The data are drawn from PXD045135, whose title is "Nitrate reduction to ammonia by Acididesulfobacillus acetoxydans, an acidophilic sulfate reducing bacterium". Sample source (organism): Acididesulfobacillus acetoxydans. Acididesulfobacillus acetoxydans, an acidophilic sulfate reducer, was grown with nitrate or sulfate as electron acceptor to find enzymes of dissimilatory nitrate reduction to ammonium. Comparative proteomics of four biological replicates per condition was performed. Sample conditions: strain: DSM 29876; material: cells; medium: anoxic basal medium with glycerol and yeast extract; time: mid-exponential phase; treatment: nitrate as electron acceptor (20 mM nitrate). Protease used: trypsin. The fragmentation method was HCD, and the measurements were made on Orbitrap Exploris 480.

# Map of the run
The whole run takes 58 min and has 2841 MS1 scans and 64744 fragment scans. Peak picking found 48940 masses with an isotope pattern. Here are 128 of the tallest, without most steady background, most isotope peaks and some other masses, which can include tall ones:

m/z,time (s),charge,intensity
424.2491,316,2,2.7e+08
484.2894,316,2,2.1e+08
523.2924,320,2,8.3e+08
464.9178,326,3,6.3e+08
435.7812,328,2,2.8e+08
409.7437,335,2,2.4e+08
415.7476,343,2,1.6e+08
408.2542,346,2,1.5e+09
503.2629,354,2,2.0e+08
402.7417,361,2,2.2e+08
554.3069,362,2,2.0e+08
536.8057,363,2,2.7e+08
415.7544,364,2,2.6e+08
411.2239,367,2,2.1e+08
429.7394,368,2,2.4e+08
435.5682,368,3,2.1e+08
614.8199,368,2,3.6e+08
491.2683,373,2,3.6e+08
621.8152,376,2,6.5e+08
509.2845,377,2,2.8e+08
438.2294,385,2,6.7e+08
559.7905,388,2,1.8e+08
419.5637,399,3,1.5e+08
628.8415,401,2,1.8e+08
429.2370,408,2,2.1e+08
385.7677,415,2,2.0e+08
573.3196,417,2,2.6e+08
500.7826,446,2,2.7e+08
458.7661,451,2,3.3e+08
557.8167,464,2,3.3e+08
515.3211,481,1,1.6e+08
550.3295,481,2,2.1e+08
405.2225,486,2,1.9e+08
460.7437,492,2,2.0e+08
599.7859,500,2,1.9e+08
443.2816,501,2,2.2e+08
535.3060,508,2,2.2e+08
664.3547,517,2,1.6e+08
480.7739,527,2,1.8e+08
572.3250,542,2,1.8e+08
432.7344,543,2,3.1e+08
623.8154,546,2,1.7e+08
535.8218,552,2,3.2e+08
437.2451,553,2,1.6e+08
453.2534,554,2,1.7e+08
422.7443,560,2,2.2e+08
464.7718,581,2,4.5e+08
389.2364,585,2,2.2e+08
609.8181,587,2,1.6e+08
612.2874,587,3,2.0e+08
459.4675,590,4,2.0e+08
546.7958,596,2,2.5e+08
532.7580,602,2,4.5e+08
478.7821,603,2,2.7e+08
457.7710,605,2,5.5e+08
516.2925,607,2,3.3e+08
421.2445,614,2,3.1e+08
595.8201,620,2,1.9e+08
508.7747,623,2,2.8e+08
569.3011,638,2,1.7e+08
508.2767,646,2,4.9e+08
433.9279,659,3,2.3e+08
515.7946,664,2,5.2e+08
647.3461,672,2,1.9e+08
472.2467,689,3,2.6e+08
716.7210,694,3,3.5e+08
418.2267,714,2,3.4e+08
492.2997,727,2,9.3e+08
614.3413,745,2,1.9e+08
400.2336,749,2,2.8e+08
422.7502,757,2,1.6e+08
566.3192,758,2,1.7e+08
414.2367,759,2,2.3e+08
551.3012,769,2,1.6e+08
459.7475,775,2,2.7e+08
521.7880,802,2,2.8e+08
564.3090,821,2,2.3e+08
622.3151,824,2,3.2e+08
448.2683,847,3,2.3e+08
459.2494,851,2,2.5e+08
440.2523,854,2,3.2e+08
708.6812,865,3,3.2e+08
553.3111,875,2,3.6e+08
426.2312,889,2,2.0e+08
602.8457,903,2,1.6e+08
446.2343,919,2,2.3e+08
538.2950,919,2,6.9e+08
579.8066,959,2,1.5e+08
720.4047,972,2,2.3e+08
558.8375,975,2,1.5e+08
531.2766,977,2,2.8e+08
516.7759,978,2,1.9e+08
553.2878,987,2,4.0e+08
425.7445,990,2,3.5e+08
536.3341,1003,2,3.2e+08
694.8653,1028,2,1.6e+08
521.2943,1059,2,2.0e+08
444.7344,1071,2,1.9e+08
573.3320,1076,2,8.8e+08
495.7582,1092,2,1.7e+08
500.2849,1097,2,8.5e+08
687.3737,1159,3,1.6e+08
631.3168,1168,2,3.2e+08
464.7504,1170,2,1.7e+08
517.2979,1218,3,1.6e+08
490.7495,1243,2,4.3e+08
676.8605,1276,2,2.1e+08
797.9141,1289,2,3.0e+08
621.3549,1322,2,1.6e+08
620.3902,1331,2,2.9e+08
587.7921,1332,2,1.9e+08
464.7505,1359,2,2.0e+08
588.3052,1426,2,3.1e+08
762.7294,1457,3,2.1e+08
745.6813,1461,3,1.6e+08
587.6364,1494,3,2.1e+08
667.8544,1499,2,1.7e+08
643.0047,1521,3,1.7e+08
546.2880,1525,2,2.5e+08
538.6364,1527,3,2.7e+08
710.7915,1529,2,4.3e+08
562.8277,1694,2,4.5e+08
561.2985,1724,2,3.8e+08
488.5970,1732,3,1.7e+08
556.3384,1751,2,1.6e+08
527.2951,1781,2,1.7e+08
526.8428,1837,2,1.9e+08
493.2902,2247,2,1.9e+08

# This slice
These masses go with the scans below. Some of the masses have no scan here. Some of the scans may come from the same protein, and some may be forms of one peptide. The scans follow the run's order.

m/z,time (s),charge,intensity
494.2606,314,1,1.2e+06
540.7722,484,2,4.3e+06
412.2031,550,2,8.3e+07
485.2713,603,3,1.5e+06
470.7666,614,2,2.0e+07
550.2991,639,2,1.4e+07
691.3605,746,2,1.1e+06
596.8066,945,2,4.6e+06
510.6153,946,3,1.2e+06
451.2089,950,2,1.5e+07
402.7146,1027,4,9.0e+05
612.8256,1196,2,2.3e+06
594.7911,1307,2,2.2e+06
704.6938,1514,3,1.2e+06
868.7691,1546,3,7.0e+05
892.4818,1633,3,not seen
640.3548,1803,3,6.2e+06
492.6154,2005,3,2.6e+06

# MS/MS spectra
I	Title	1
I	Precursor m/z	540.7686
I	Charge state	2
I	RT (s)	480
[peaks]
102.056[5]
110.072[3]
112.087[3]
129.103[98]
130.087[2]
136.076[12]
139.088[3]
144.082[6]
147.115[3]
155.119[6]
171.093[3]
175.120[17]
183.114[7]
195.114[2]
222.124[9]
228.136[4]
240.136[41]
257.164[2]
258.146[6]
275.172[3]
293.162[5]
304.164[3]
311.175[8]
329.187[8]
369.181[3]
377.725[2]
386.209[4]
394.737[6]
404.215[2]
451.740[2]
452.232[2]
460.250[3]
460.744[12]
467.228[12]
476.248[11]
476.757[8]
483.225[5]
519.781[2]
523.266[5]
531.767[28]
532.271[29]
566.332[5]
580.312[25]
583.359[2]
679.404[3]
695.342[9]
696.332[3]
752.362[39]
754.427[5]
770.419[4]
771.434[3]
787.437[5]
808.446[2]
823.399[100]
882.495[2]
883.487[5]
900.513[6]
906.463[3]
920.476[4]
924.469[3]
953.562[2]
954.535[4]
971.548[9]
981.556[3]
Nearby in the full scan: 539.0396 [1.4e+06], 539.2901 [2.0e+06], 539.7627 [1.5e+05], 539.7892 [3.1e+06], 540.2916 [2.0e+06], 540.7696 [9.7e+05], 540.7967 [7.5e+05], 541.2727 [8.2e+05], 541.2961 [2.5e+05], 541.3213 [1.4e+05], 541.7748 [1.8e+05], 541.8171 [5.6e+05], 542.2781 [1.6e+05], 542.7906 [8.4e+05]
Top candidate: EKAGDLYER
How sure: probable
Labelled peaks:
  102.056 a1+
  112.087 immonium R-NH3
  136.076 immonium Y
  175.120 y1+
  240.136 b2-H2O+
  257.164 int. KAG
  258.146 b2+
  304.164 y2+
  311.175 b3-H2O+
  329.187 b3+
  369.181 b4-NH3+
  386.209 b4+
  467.228 y3+
  476.248 y8++
  483.225 b5-H2O+
  531.767 precursor-H2O++
  532.271 precursor-H2O++ isotope
  580.312 y4+
  695.342 y5+
  752.362 y6+
  823.399 y7+

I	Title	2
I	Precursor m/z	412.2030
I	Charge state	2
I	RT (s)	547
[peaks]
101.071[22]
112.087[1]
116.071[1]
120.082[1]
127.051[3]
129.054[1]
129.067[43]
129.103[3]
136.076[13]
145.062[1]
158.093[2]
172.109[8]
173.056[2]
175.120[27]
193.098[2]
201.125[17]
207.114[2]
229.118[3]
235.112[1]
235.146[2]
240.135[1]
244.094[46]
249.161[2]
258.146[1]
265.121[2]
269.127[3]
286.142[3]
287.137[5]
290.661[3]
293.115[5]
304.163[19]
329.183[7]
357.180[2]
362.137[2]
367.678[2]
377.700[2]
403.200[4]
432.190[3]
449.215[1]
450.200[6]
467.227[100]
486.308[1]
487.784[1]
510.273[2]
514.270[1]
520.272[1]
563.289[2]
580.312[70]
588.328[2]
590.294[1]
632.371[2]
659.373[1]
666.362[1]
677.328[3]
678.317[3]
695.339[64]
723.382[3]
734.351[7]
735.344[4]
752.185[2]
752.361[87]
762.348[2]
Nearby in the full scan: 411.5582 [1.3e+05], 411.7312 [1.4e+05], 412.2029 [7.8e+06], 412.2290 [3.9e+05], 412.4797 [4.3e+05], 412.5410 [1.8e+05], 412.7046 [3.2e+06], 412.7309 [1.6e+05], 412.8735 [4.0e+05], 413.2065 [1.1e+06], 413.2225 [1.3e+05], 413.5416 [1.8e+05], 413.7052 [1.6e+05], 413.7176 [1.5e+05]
Compared with scan 1, this peptide measures about 257.13 Da lighter. The peaks in common include that scan's y1+, y2+, y3+, y4+, y5+ and y6+.
Top candidate: AGDLYER
How sure: secure
Labelled peaks:
  101.071 a2+
  112.087 immonium R-NH3
  129.067 b2+
  136.076 immonium Y
  145.062 int. GD-CO
  158.093 y1-NH3+
  173.056 int. GD
  175.120 y1+
  201.125 int. DL-CO
  229.118 int. DL
  244.094 b3+
  265.121 int. YE-CO
  286.142 int. GDL
  287.137 y2-NH3+
  290.661 y4++
  293.115 int. YE
  304.163 y2+
  329.183 a4+
  357.180 b4+
  367.678 y6-H2O++
  403.200 precursor-H2O++
  449.215 y3-H2O+
  450.200 y3-NH3+
  467.227 y3+
  563.289 y4-NH3+
  580.312 y4+
  677.328 y5-H2O+
  678.317 y5-NH3+
  695.339 y5+
  734.351 y6-H2O+
  752.361 y6+

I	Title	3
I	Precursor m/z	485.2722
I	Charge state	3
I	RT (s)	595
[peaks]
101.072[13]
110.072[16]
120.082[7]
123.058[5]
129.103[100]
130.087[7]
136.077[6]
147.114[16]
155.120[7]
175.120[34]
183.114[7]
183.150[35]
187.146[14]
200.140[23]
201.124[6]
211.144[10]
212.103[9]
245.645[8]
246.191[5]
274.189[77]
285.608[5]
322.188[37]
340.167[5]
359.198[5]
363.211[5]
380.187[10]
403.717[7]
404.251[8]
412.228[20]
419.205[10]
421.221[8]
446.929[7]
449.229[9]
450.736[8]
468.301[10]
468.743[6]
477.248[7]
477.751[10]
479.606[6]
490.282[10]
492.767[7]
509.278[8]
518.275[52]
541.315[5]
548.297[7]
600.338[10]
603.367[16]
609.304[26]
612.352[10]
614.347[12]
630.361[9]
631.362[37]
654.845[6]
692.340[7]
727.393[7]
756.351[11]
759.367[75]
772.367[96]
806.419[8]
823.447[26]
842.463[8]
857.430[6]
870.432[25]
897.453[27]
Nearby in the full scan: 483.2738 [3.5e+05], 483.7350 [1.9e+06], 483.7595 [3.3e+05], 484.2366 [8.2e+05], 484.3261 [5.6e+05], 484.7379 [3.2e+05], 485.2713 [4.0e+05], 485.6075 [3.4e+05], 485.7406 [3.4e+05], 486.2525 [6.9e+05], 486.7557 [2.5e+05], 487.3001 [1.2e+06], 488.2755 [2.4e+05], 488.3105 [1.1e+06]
Top candidate: DRFVIPNAHKEK
How sure: secure
Labelled peaks:
  110.072 immonium H
  120.082 immonium F
  129.103 y1-H2O+
  130.087 y1-NH3+
  147.114 y1+
  403.717 y7-NH3++
  404.251 y3+
  412.228 y7++
  419.205 b3+
  446.929 y11+++
  490.282 a4+
  518.275 b4+
  541.315 y4+
  548.297 int. PNAHK
  603.367 a5+
  612.352 y5+
  631.362 b5+
  806.419 y7-NH3+
  823.447 y7+
  842.463 b7+

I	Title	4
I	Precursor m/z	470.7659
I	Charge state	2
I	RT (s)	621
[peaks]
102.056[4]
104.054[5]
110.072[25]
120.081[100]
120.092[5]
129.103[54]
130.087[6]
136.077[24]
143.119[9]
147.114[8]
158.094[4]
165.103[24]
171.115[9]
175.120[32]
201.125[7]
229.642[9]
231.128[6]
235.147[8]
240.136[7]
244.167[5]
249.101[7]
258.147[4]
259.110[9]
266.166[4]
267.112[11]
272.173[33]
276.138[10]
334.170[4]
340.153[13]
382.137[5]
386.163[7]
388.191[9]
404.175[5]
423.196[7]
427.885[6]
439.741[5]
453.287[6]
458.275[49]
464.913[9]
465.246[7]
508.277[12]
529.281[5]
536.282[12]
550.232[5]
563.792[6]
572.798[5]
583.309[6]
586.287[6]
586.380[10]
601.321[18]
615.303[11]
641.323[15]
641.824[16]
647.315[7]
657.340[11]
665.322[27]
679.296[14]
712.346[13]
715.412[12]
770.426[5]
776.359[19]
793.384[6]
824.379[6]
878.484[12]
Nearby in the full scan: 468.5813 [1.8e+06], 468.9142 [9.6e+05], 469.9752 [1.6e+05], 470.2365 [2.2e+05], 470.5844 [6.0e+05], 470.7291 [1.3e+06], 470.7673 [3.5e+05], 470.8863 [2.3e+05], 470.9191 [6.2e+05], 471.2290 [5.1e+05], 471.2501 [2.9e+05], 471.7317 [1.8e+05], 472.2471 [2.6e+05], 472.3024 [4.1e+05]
Top candidate: AVLAGAADPR
How sure: probable
Labelled peaks:
  143.119 a2+
  158.094 y1-NH3+
  171.115 b2+
  175.120 y1+
  272.173 y2+
  529.281 y5+
  586.287 y6+
  657.340 y7+
  770.426 y8+
Apparently also in the isolation window: KHEHYEKPSVR, charge 3, m/z 470.58; its peaks: b2+ 266.166, y4+ 458.275, y6+ 715.412, b6+ 824.379, y7+ 878.484

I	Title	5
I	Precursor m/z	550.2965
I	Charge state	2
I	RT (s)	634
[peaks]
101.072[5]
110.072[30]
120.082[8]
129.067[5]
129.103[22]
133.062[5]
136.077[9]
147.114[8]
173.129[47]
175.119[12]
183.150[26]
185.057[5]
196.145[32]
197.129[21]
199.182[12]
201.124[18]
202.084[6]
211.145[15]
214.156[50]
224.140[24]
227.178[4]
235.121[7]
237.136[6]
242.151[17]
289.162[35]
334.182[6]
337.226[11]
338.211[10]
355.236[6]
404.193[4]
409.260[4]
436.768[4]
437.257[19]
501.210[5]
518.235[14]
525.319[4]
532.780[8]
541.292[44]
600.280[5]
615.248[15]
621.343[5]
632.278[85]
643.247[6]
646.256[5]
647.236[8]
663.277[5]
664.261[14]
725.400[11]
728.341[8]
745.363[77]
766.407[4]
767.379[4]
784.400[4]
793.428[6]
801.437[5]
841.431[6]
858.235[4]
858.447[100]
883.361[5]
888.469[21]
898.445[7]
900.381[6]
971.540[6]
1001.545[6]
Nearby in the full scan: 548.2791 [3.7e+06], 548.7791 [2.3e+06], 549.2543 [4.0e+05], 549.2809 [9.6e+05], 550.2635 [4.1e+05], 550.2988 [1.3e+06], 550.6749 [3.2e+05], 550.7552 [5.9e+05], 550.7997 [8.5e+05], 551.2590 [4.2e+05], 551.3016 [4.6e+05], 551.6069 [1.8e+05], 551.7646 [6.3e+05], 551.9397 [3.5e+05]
Top candidate: QIIINNDNR
How sure: secure
Labelled peaks:
  101.072 a1+
  175.119 y1+
  199.182 int. II-CO
  214.156 a2+
  224.140 b2-H2O+
  227.178 int. II
  242.151 b2+
  289.162 y2+
  337.226 b3-H2O+
  338.211 b3-NH3+
  355.236 b3+
  404.193 y3+
  501.210 y4-NH3+
  518.235 y4+
  541.292 precursor-H2O++
  615.248 y5-NH3+
  632.278 y5+
  728.341 y6-NH3+
  745.363 y6+
  793.428 b7-H2O+
  858.447 y7+
  971.540 y8+

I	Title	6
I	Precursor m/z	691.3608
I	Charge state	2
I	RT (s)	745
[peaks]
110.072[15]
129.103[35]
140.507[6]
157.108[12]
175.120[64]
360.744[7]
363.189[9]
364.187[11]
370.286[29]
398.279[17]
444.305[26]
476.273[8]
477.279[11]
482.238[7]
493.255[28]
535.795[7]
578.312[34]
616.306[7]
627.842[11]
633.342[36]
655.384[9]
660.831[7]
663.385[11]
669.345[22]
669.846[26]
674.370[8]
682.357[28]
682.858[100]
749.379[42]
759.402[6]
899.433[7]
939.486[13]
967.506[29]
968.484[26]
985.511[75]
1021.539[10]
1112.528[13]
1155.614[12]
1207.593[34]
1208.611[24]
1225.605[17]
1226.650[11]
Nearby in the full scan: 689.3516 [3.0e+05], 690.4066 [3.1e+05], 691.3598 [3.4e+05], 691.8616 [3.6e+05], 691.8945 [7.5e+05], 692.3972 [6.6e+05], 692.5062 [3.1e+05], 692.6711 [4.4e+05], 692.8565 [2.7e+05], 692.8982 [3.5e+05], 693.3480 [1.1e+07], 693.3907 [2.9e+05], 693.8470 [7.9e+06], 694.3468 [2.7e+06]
Top candidate: RIFTDSTTVADR
How sure: probable
Labelled peaks:
  157.108 y1-H2O+
  175.120 y1+
  616.306 b5-NH3+
  633.342 b5+
  682.357 precursor-H2O++
  749.379 y7+
  1021.539 b9+
  1112.528 y10+
  1207.593 b11+
  1225.605 y11+
Apparently also in the isolation window: KVGIPEAEDRIR, charge 2, m/z 691.90; its peaks: b4+ 398.279, y3+ 444.305, b9+ 939.486, y8+ 985.511, y10+ 1155.614

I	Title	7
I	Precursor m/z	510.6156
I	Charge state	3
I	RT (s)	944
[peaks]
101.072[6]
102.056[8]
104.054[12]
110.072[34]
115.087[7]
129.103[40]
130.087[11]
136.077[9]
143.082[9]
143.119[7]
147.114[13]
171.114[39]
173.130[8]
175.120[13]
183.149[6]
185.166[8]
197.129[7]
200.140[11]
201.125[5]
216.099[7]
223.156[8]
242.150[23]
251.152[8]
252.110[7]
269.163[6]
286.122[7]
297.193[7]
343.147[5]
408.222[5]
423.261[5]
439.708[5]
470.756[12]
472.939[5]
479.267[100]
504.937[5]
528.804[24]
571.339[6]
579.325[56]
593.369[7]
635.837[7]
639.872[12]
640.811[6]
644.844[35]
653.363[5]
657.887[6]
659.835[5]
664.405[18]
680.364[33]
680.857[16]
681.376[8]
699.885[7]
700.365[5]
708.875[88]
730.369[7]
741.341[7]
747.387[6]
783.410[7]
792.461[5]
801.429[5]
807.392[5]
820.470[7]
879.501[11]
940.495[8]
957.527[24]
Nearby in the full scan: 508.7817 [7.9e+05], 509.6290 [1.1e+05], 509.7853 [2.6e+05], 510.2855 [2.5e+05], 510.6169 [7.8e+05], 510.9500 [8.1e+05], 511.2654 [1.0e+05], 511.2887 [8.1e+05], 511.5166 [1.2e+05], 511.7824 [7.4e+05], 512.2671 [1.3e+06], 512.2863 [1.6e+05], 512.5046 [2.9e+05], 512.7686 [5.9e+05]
Top candidate: LGAMTVPISGGNTRR
How sure: secure
Labelled peaks:
  104.054 immonium M
  143.119 a2+
  171.114 b2+
  173.130 int. TV-CO
  175.120 y1+
  197.129 int. VP
  201.125 int. TV
  216.099 int. NT
  242.150 b3+
  470.756 y9-NH3++
  479.267 y9++
  504.937 precursor-NH3+++
  528.804 y10++
  579.325 y11++
  635.837 y12-H2O++
  644.844 y12++
  680.364 y13++
  700.365 y14-NH3++
  708.875 y14++
  730.369 y7-NH3+
  747.387 y7+
  940.495 y9-NH3+
  957.527 y9+
Apparently also in the isolation window: AASQAGIYIK, charge 2, m/z 511.29; its peaks: b2+ 143.082, y1+ 147.114, y3+ 423.261, y5+ 593.369, y6+ 664.405, y7+ 792.461, y8+ 879.501

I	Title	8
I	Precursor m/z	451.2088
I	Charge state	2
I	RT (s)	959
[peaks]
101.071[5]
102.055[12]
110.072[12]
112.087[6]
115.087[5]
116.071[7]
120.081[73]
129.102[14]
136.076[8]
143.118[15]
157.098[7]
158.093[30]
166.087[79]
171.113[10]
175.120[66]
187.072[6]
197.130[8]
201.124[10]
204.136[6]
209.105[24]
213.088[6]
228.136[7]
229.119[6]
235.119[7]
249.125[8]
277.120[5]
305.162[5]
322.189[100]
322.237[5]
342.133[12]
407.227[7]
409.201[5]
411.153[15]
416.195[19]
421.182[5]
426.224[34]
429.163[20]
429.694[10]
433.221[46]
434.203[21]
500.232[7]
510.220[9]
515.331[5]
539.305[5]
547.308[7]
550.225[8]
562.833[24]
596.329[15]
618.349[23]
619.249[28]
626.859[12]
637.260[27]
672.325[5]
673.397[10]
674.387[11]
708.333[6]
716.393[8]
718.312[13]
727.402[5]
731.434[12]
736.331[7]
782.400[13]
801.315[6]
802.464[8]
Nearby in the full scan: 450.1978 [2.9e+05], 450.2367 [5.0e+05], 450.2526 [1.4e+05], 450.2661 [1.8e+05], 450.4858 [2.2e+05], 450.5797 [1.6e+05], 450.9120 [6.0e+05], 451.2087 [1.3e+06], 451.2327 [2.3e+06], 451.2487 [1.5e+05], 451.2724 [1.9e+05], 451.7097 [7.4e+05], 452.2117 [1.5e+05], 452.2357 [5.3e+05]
Top candidate: AHPDESVF
How sure: probable
Labelled peaks:
  102.055 immonium E
  110.072 immonium H
  120.081 immonium F
  166.087 y1+
  209.105 b2+
  342.133 int. PDE
  421.182 b4+
  429.163 int. PDES
  550.225 b5+
  619.249 b6-H2O+
  637.260 b6+
  708.333 a7+
  718.312 b7-H2O+
  736.331 b7+

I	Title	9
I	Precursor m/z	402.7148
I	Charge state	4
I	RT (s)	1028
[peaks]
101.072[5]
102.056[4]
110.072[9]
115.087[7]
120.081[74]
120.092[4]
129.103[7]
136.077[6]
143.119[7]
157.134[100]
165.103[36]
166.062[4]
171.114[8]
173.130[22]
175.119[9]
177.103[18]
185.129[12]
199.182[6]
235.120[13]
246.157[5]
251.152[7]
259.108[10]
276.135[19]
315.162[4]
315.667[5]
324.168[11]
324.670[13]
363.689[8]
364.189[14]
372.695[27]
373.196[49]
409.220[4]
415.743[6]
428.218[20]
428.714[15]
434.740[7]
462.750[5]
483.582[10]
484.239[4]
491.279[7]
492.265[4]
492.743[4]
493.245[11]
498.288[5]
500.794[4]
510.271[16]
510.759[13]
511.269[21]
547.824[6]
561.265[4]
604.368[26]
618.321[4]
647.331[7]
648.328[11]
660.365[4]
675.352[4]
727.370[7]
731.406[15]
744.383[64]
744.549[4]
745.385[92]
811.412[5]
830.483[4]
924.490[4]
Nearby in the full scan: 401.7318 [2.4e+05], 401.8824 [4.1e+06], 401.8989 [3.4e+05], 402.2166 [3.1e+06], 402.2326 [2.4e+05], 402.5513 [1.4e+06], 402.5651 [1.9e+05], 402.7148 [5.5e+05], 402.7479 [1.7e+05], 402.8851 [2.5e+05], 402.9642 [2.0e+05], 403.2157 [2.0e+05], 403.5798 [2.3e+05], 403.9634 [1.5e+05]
Top candidate: AAQLYHLHLQEER
How sure: probable
Labelled peaks:
  101.072 immonium Q
  102.056 immonium E
  110.072 immonium H
  115.087 a2+
  136.077 immonium Y
  175.119 y1+
  462.750 y7++
  561.265 y4+
  811.412 y6+
  924.490 y7+
Apparently also in the isolation window: AIFQPHTFSR, charge 3, m/z 401.88; its peaks: b2+ 185.129, y3+ 409.220, y4+ 510.271, y5+ 647.331, y6+ 744.383

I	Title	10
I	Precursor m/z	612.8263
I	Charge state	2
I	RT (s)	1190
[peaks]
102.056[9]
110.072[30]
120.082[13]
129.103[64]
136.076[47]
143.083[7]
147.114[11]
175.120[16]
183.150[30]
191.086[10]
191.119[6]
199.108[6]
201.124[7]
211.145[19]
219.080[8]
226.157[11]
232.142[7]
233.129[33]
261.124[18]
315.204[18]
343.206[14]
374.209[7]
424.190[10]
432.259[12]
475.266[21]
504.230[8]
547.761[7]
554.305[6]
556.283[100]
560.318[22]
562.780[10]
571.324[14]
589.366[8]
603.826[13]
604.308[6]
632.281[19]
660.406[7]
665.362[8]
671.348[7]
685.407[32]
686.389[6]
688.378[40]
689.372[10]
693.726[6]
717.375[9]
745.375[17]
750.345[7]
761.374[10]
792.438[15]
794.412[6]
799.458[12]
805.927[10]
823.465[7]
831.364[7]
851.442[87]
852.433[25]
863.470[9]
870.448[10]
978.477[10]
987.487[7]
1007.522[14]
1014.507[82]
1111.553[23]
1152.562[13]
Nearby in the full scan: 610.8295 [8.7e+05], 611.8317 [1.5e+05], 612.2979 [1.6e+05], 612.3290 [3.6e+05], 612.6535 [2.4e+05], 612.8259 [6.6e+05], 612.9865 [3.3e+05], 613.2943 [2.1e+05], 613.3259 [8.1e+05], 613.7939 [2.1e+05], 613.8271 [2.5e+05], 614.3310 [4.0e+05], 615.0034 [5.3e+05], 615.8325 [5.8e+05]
Top candidate: LPYYQQSLGR
How sure: secure
Labelled peaks:
  136.076 immonium Y
  175.120 y1+
  183.150 a2+
  201.124 int. SL
  211.145 b2+
  232.142 y2+
  233.129 int. PY-CO
  261.124 int. PY
  374.209 b3+
  424.190 int. PYY
  432.259 y4+
  556.283 y9++
  560.318 y5+
  603.826 precursor-H2O++
  604.308 precursor-NH3++
  671.348 y6-NH3+
  688.378 y6+
  851.442 y7+
  1014.507 y8+
  1111.553 y9+

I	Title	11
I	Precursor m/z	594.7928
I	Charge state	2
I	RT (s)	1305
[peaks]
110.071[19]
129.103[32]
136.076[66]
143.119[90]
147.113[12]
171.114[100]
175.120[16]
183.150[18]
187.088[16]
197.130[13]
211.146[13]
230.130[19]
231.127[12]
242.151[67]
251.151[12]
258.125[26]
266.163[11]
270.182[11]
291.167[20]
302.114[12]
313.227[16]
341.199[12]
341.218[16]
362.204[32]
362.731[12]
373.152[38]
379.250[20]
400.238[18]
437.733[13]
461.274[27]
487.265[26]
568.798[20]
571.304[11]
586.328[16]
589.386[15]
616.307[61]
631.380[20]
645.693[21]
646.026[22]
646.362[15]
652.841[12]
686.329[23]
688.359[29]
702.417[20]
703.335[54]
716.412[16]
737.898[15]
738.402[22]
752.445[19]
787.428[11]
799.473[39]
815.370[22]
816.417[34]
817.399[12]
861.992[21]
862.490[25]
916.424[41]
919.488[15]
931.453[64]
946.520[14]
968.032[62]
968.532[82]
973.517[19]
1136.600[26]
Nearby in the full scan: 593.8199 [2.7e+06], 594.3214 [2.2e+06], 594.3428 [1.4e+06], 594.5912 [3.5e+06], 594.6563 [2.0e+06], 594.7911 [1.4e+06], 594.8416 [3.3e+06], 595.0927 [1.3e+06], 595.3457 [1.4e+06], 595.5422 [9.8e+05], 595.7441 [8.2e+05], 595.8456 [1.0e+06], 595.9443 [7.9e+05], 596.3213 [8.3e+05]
Top candidate: AWDLSPTGEGR
How sure: secure
Labelled peaks:
  175.120 y1+
  230.130 a2+
  258.125 b2+
  373.152 b3+
  616.307 y6+
  703.335 y7+
  816.417 y8+
  931.453 y9+
Apparently also in the isolation window: VAAVVPDSAHRPIVYPAAVVAGSK, charge 4, m/z 594.34; its peaks: y1+ 147.113, b2+ 171.114, b3+ 242.151, y3+ 291.167, b4+ 341.218, y4+ 362.204, y5+ 461.274, y7+ 631.380, y8+ 702.417, y9+ 799.473

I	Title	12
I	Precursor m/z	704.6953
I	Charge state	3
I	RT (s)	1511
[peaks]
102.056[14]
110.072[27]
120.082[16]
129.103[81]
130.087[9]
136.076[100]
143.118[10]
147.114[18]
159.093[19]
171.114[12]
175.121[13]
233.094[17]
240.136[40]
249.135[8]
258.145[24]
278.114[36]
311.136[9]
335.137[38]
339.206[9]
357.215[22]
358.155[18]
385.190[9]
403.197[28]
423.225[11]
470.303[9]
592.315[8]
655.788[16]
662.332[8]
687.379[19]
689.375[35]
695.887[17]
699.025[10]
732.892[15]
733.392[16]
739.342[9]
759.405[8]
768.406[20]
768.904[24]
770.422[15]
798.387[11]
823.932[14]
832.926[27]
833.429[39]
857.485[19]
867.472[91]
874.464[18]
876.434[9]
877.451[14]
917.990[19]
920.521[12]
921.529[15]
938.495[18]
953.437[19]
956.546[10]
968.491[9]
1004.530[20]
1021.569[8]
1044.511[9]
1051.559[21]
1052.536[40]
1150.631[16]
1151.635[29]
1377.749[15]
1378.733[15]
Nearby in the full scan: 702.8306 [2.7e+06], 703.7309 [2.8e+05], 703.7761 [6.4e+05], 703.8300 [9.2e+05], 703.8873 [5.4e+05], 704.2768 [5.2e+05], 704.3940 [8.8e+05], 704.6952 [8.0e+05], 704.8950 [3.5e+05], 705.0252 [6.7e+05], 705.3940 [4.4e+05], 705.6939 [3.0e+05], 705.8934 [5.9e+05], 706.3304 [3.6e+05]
Top candidate: YNGIEASPLYHPPLHFEK
How sure: secure
Labelled peaks:
  102.056 immonium E
  110.072 immonium H
  120.082 immonium F
  129.103 y1-H2O+
  130.087 y1-NH3+
  136.076 immonium Y
  143.118 int. GI-CO
  147.114 y1+
  171.114 int. GI
  258.145 y2-H2O+
  278.114 b2+
  335.137 b3+
  423.225 y3+
  689.375 y11++
  699.025 precursor-NH3+++
  732.892 y12++
  733.392 y12++ isotope
  759.405 y13-H2O++
  768.406 y13++
  768.904 y13++ isotope
  770.422 y6+
  823.932 y14-H2O++
  832.926 y14++
  833.429 y14++ isotope
  867.472 y7+
  917.990 y16++
  1004.530 y8+
  1377.749 y11+

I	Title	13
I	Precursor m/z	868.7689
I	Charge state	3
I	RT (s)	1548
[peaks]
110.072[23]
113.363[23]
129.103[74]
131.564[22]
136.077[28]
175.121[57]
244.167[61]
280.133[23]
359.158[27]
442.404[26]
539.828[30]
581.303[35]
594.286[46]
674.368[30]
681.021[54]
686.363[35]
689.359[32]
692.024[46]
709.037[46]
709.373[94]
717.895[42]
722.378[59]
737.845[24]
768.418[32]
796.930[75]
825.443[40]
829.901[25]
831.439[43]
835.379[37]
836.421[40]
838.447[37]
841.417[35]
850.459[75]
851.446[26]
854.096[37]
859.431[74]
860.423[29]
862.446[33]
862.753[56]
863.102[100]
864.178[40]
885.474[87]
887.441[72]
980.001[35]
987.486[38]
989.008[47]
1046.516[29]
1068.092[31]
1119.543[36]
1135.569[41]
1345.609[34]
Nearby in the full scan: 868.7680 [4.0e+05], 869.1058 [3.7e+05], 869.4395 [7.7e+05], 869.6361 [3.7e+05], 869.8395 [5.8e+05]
Top candidate: YWVDRDGLRPLTGEDSLPTGNSR
How sure: probable
Labelled peaks:
  136.077 immonium Y
  175.121 y1+
  581.303 b9++
  686.363 b11++
  722.378 y14++
  831.439 y8+
  835.379 b6+
  862.753 precursor-H2O+++
  863.102 precursor-NH3+++
  885.474 y17++
  887.441 b15++
  987.486 b17++
  1119.543 y21-NH3++

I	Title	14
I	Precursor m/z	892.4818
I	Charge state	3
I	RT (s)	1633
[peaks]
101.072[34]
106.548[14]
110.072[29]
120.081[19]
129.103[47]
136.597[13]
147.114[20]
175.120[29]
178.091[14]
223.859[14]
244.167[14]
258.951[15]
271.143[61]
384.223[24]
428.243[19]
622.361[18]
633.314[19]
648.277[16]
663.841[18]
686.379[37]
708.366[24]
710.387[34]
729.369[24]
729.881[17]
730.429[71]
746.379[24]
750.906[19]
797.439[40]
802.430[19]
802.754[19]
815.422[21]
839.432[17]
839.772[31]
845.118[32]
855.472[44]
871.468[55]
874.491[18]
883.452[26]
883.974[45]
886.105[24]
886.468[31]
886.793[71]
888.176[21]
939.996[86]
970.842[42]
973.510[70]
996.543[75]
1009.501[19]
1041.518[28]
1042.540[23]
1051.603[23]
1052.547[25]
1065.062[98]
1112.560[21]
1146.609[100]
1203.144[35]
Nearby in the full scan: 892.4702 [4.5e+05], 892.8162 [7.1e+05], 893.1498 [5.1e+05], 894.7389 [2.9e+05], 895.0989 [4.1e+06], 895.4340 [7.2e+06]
Top candidate: AAQLYHLHLQEERIQDGVLNATR
How sure: secure
Labelled peaks:
  101.072 immonium Q
  110.072 immonium H
  175.120 y1+
  271.143 b3+
  384.223 b4+
  686.379 y12++
  708.366 b12-H2O++
  730.429 y7+
  750.906 y13++
  797.439 b7+
  802.430 y20+++
  845.118 y21+++
  871.468 y15++
  886.468 precursor-H2O+++
  886.793 precursor-NH3+++
  939.996 y16++
  973.510 y9+
  996.543 y17++
  1042.540 b18-H2O++
  1065.062 y18++
  1146.609 y19++
  1203.144 y20++

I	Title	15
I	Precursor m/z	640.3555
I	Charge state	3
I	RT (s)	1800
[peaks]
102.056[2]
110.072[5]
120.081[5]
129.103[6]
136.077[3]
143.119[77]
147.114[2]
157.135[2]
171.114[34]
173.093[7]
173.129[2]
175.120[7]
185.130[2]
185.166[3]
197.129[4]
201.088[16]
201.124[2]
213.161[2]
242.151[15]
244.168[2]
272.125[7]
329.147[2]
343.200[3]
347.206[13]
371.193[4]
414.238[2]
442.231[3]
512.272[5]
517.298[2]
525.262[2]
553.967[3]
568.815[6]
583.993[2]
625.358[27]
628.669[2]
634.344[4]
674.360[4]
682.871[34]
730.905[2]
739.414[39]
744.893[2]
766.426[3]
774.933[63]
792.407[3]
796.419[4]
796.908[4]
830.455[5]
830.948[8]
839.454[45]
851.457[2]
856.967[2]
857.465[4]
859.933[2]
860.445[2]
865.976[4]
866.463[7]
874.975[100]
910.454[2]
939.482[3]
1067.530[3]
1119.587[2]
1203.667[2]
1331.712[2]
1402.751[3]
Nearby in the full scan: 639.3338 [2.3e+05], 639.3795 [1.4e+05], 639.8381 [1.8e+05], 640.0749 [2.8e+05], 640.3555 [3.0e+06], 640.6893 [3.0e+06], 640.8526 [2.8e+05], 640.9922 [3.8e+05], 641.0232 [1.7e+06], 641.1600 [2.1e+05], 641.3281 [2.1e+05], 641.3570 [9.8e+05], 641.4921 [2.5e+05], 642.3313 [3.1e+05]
Top candidate: GIAEAIDLLYNRKDTAR
How sure: secure
Labelled peaks:
  102.056 immonium E
  136.077 immonium Y
  143.119 a2+
  157.135 int. IA-CO
  171.114 b2+
  173.093 int. TA
  175.120 y1+
  185.130 int. IA
  201.088 int. AE
  242.151 b3+
  272.125 int. AEA
  343.200 a4+
  347.206 y3+
  371.193 b4+
  414.238 a5+
  442.231 b5+
  512.272 y8++
  568.815 y9++
  625.358 y10++
  634.344 precursor-H2O+++
  674.360 y11-NH3++
  682.871 y11++
  730.905 y12-NH3++
  739.414 y12++
  766.426 y13-NH3++
  774.933 y13++
  830.455 y14-H2O++
  830.948 y14-NH3++
  839.454 y14++
  866.463 y15-NH3++
  874.975 y15++
  1119.587 y9-NH3+

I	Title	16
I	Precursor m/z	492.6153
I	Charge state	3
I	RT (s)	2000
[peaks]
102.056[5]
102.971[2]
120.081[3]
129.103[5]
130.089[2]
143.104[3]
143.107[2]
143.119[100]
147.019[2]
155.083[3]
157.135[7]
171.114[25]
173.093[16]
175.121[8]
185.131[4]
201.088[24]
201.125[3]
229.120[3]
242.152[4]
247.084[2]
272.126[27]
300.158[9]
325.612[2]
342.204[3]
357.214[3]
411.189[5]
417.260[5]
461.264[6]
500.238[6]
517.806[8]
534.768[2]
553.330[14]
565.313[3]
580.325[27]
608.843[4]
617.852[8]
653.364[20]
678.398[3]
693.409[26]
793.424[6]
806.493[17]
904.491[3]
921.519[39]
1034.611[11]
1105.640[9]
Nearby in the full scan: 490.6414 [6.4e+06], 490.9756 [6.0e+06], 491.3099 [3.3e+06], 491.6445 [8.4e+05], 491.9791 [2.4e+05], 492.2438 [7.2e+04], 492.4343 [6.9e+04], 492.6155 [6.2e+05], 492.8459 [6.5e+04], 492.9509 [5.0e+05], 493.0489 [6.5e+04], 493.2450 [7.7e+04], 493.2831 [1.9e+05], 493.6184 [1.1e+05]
Compared with scan 15, the neutral mass is about 443.22 Da lighter. Recurring here: scan 15's b2+ and b3+. Moved by the same mass, divided by the ion's charge: scan 15's y11++ to 461.264 (y7++ here), y12++ to 517.806 (y8++ here), y13++ to 553.330 (y9++ here), y14++ to 617.852 (y10++ here), y15++ to 653.364 (y11++ here).
Top candidate: GIAEAIDLLYNRK
How sure: secure
Labelled peaks:
  102.056 immonium E
  129.103 y1-H2O+
  130.089 y1-NH3+
  143.119 a2+
  157.135 int. IA-CO
  171.114 b2+
  173.093 int. AE-CO
  185.131 int. IA
  201.088 int. AE
  201.125 int. ID-CO
  229.120 int. ID
  242.152 b3+
  272.126 int. AEA
  300.158 int. AID
  342.204 int. IDL
  417.260 y3+
  461.264 y7++
  517.806 y8++
  553.330 y9++
  580.325 y4+
  608.843 y10-H2O++
  617.852 y10++
  653.364 y11++
  693.409 y5+
  806.493 y6+
  904.491 y7-NH3+
  921.519 y7+
  1034.611 y8+
  1105.640 y9+

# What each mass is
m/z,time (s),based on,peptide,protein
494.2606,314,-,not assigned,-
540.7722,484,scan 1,EKAGDLYER,Nitrate reductase (A0A8S0VWC2)
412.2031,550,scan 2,AGDLYER,Nitrate reductase (A0A8S0VWC2)
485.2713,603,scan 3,DRFVIPNAHKEK,Nitrate reductase (A0A8S0VWC2)
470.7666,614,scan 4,AVLAGAADPR,"Glycosyl transferase, family 1 (A0A8S0W677)"
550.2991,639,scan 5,QIIINNDNR,"Glycosyl transferase, family 1 (A0A8S0W677)"
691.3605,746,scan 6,RIFTDSTTVADR,"Glycosyl transferase, family 1 (A0A8S0W677)"
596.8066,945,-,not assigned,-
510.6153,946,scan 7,LGAMTVPISGGNTRR,Phenylacetate-coenzyme A ligase (A0A8S0XCR7)
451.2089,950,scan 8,AHPDESVF,pheA
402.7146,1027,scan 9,AAQLYHLHLQEER,pheA
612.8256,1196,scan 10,LPYYQQSLGR,Phenylacetate-coenzyme A ligase (A0A8S0XCR7)
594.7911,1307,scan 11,AWDLSPTGEGR,CorA-like Mg2+ transporter protein (A0A8S0W3W7)
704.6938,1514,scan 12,YNGIEASPLYHPPLHFEK,"Glycosyl transferase, family 1 (A0A8S0W677)"
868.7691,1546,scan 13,YWVDRDGLRPLTGEDSLPTGNSR,CorA-like Mg2+ transporter protein (A0A8S0W3W7)
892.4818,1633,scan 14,AAQLYHLHLQEERIQDGVLNATR,pheA
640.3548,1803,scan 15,GIAEAIDLLYNRKDTAR,"Glycosyl transferase, family 1 (A0A8S0W677)"
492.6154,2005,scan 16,GIAEAIDLLYNRK,"Glycosyl transferase, family 1 (A0A8S0W677)"

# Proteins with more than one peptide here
- Scans 1, 2 and 3: 3 peptides of Nitrate reductase (DEACI_1356, A0A8S0VWC2). These scans cover residues 454-472 of its 481 residues.
- Scans 4, 5, 6, 12, 15 and 16: 6 peptides of Glycosyl transferase, family 1 (DEACI_0195, A0A8S0W677). These scans cover residues 121-129, 136-147, 151-168, 206-215 and 304-320 of its 346 residues.
- Scans 7 and 10: 2 peptides of Phenylacetate-coenzyme A ligase (DEACI_0825, A0A8S0XCR7). These scans cover residues 22-31 and 140-154 of its 419 residues.
- Scans 8, 9 and 14: 3 peptides of Prephenate dehydratase (pheA, A0A8S0Y2P9). These scans cover residues 158-180 and 277-284 of its 284 residues.
- Scans 11 and 13: 2 peptides of CorA-like Mg2+ transporter protein (DEACI_2564, A0A8S0W3W7). These scans cover residues 4-37 of its 336 residues.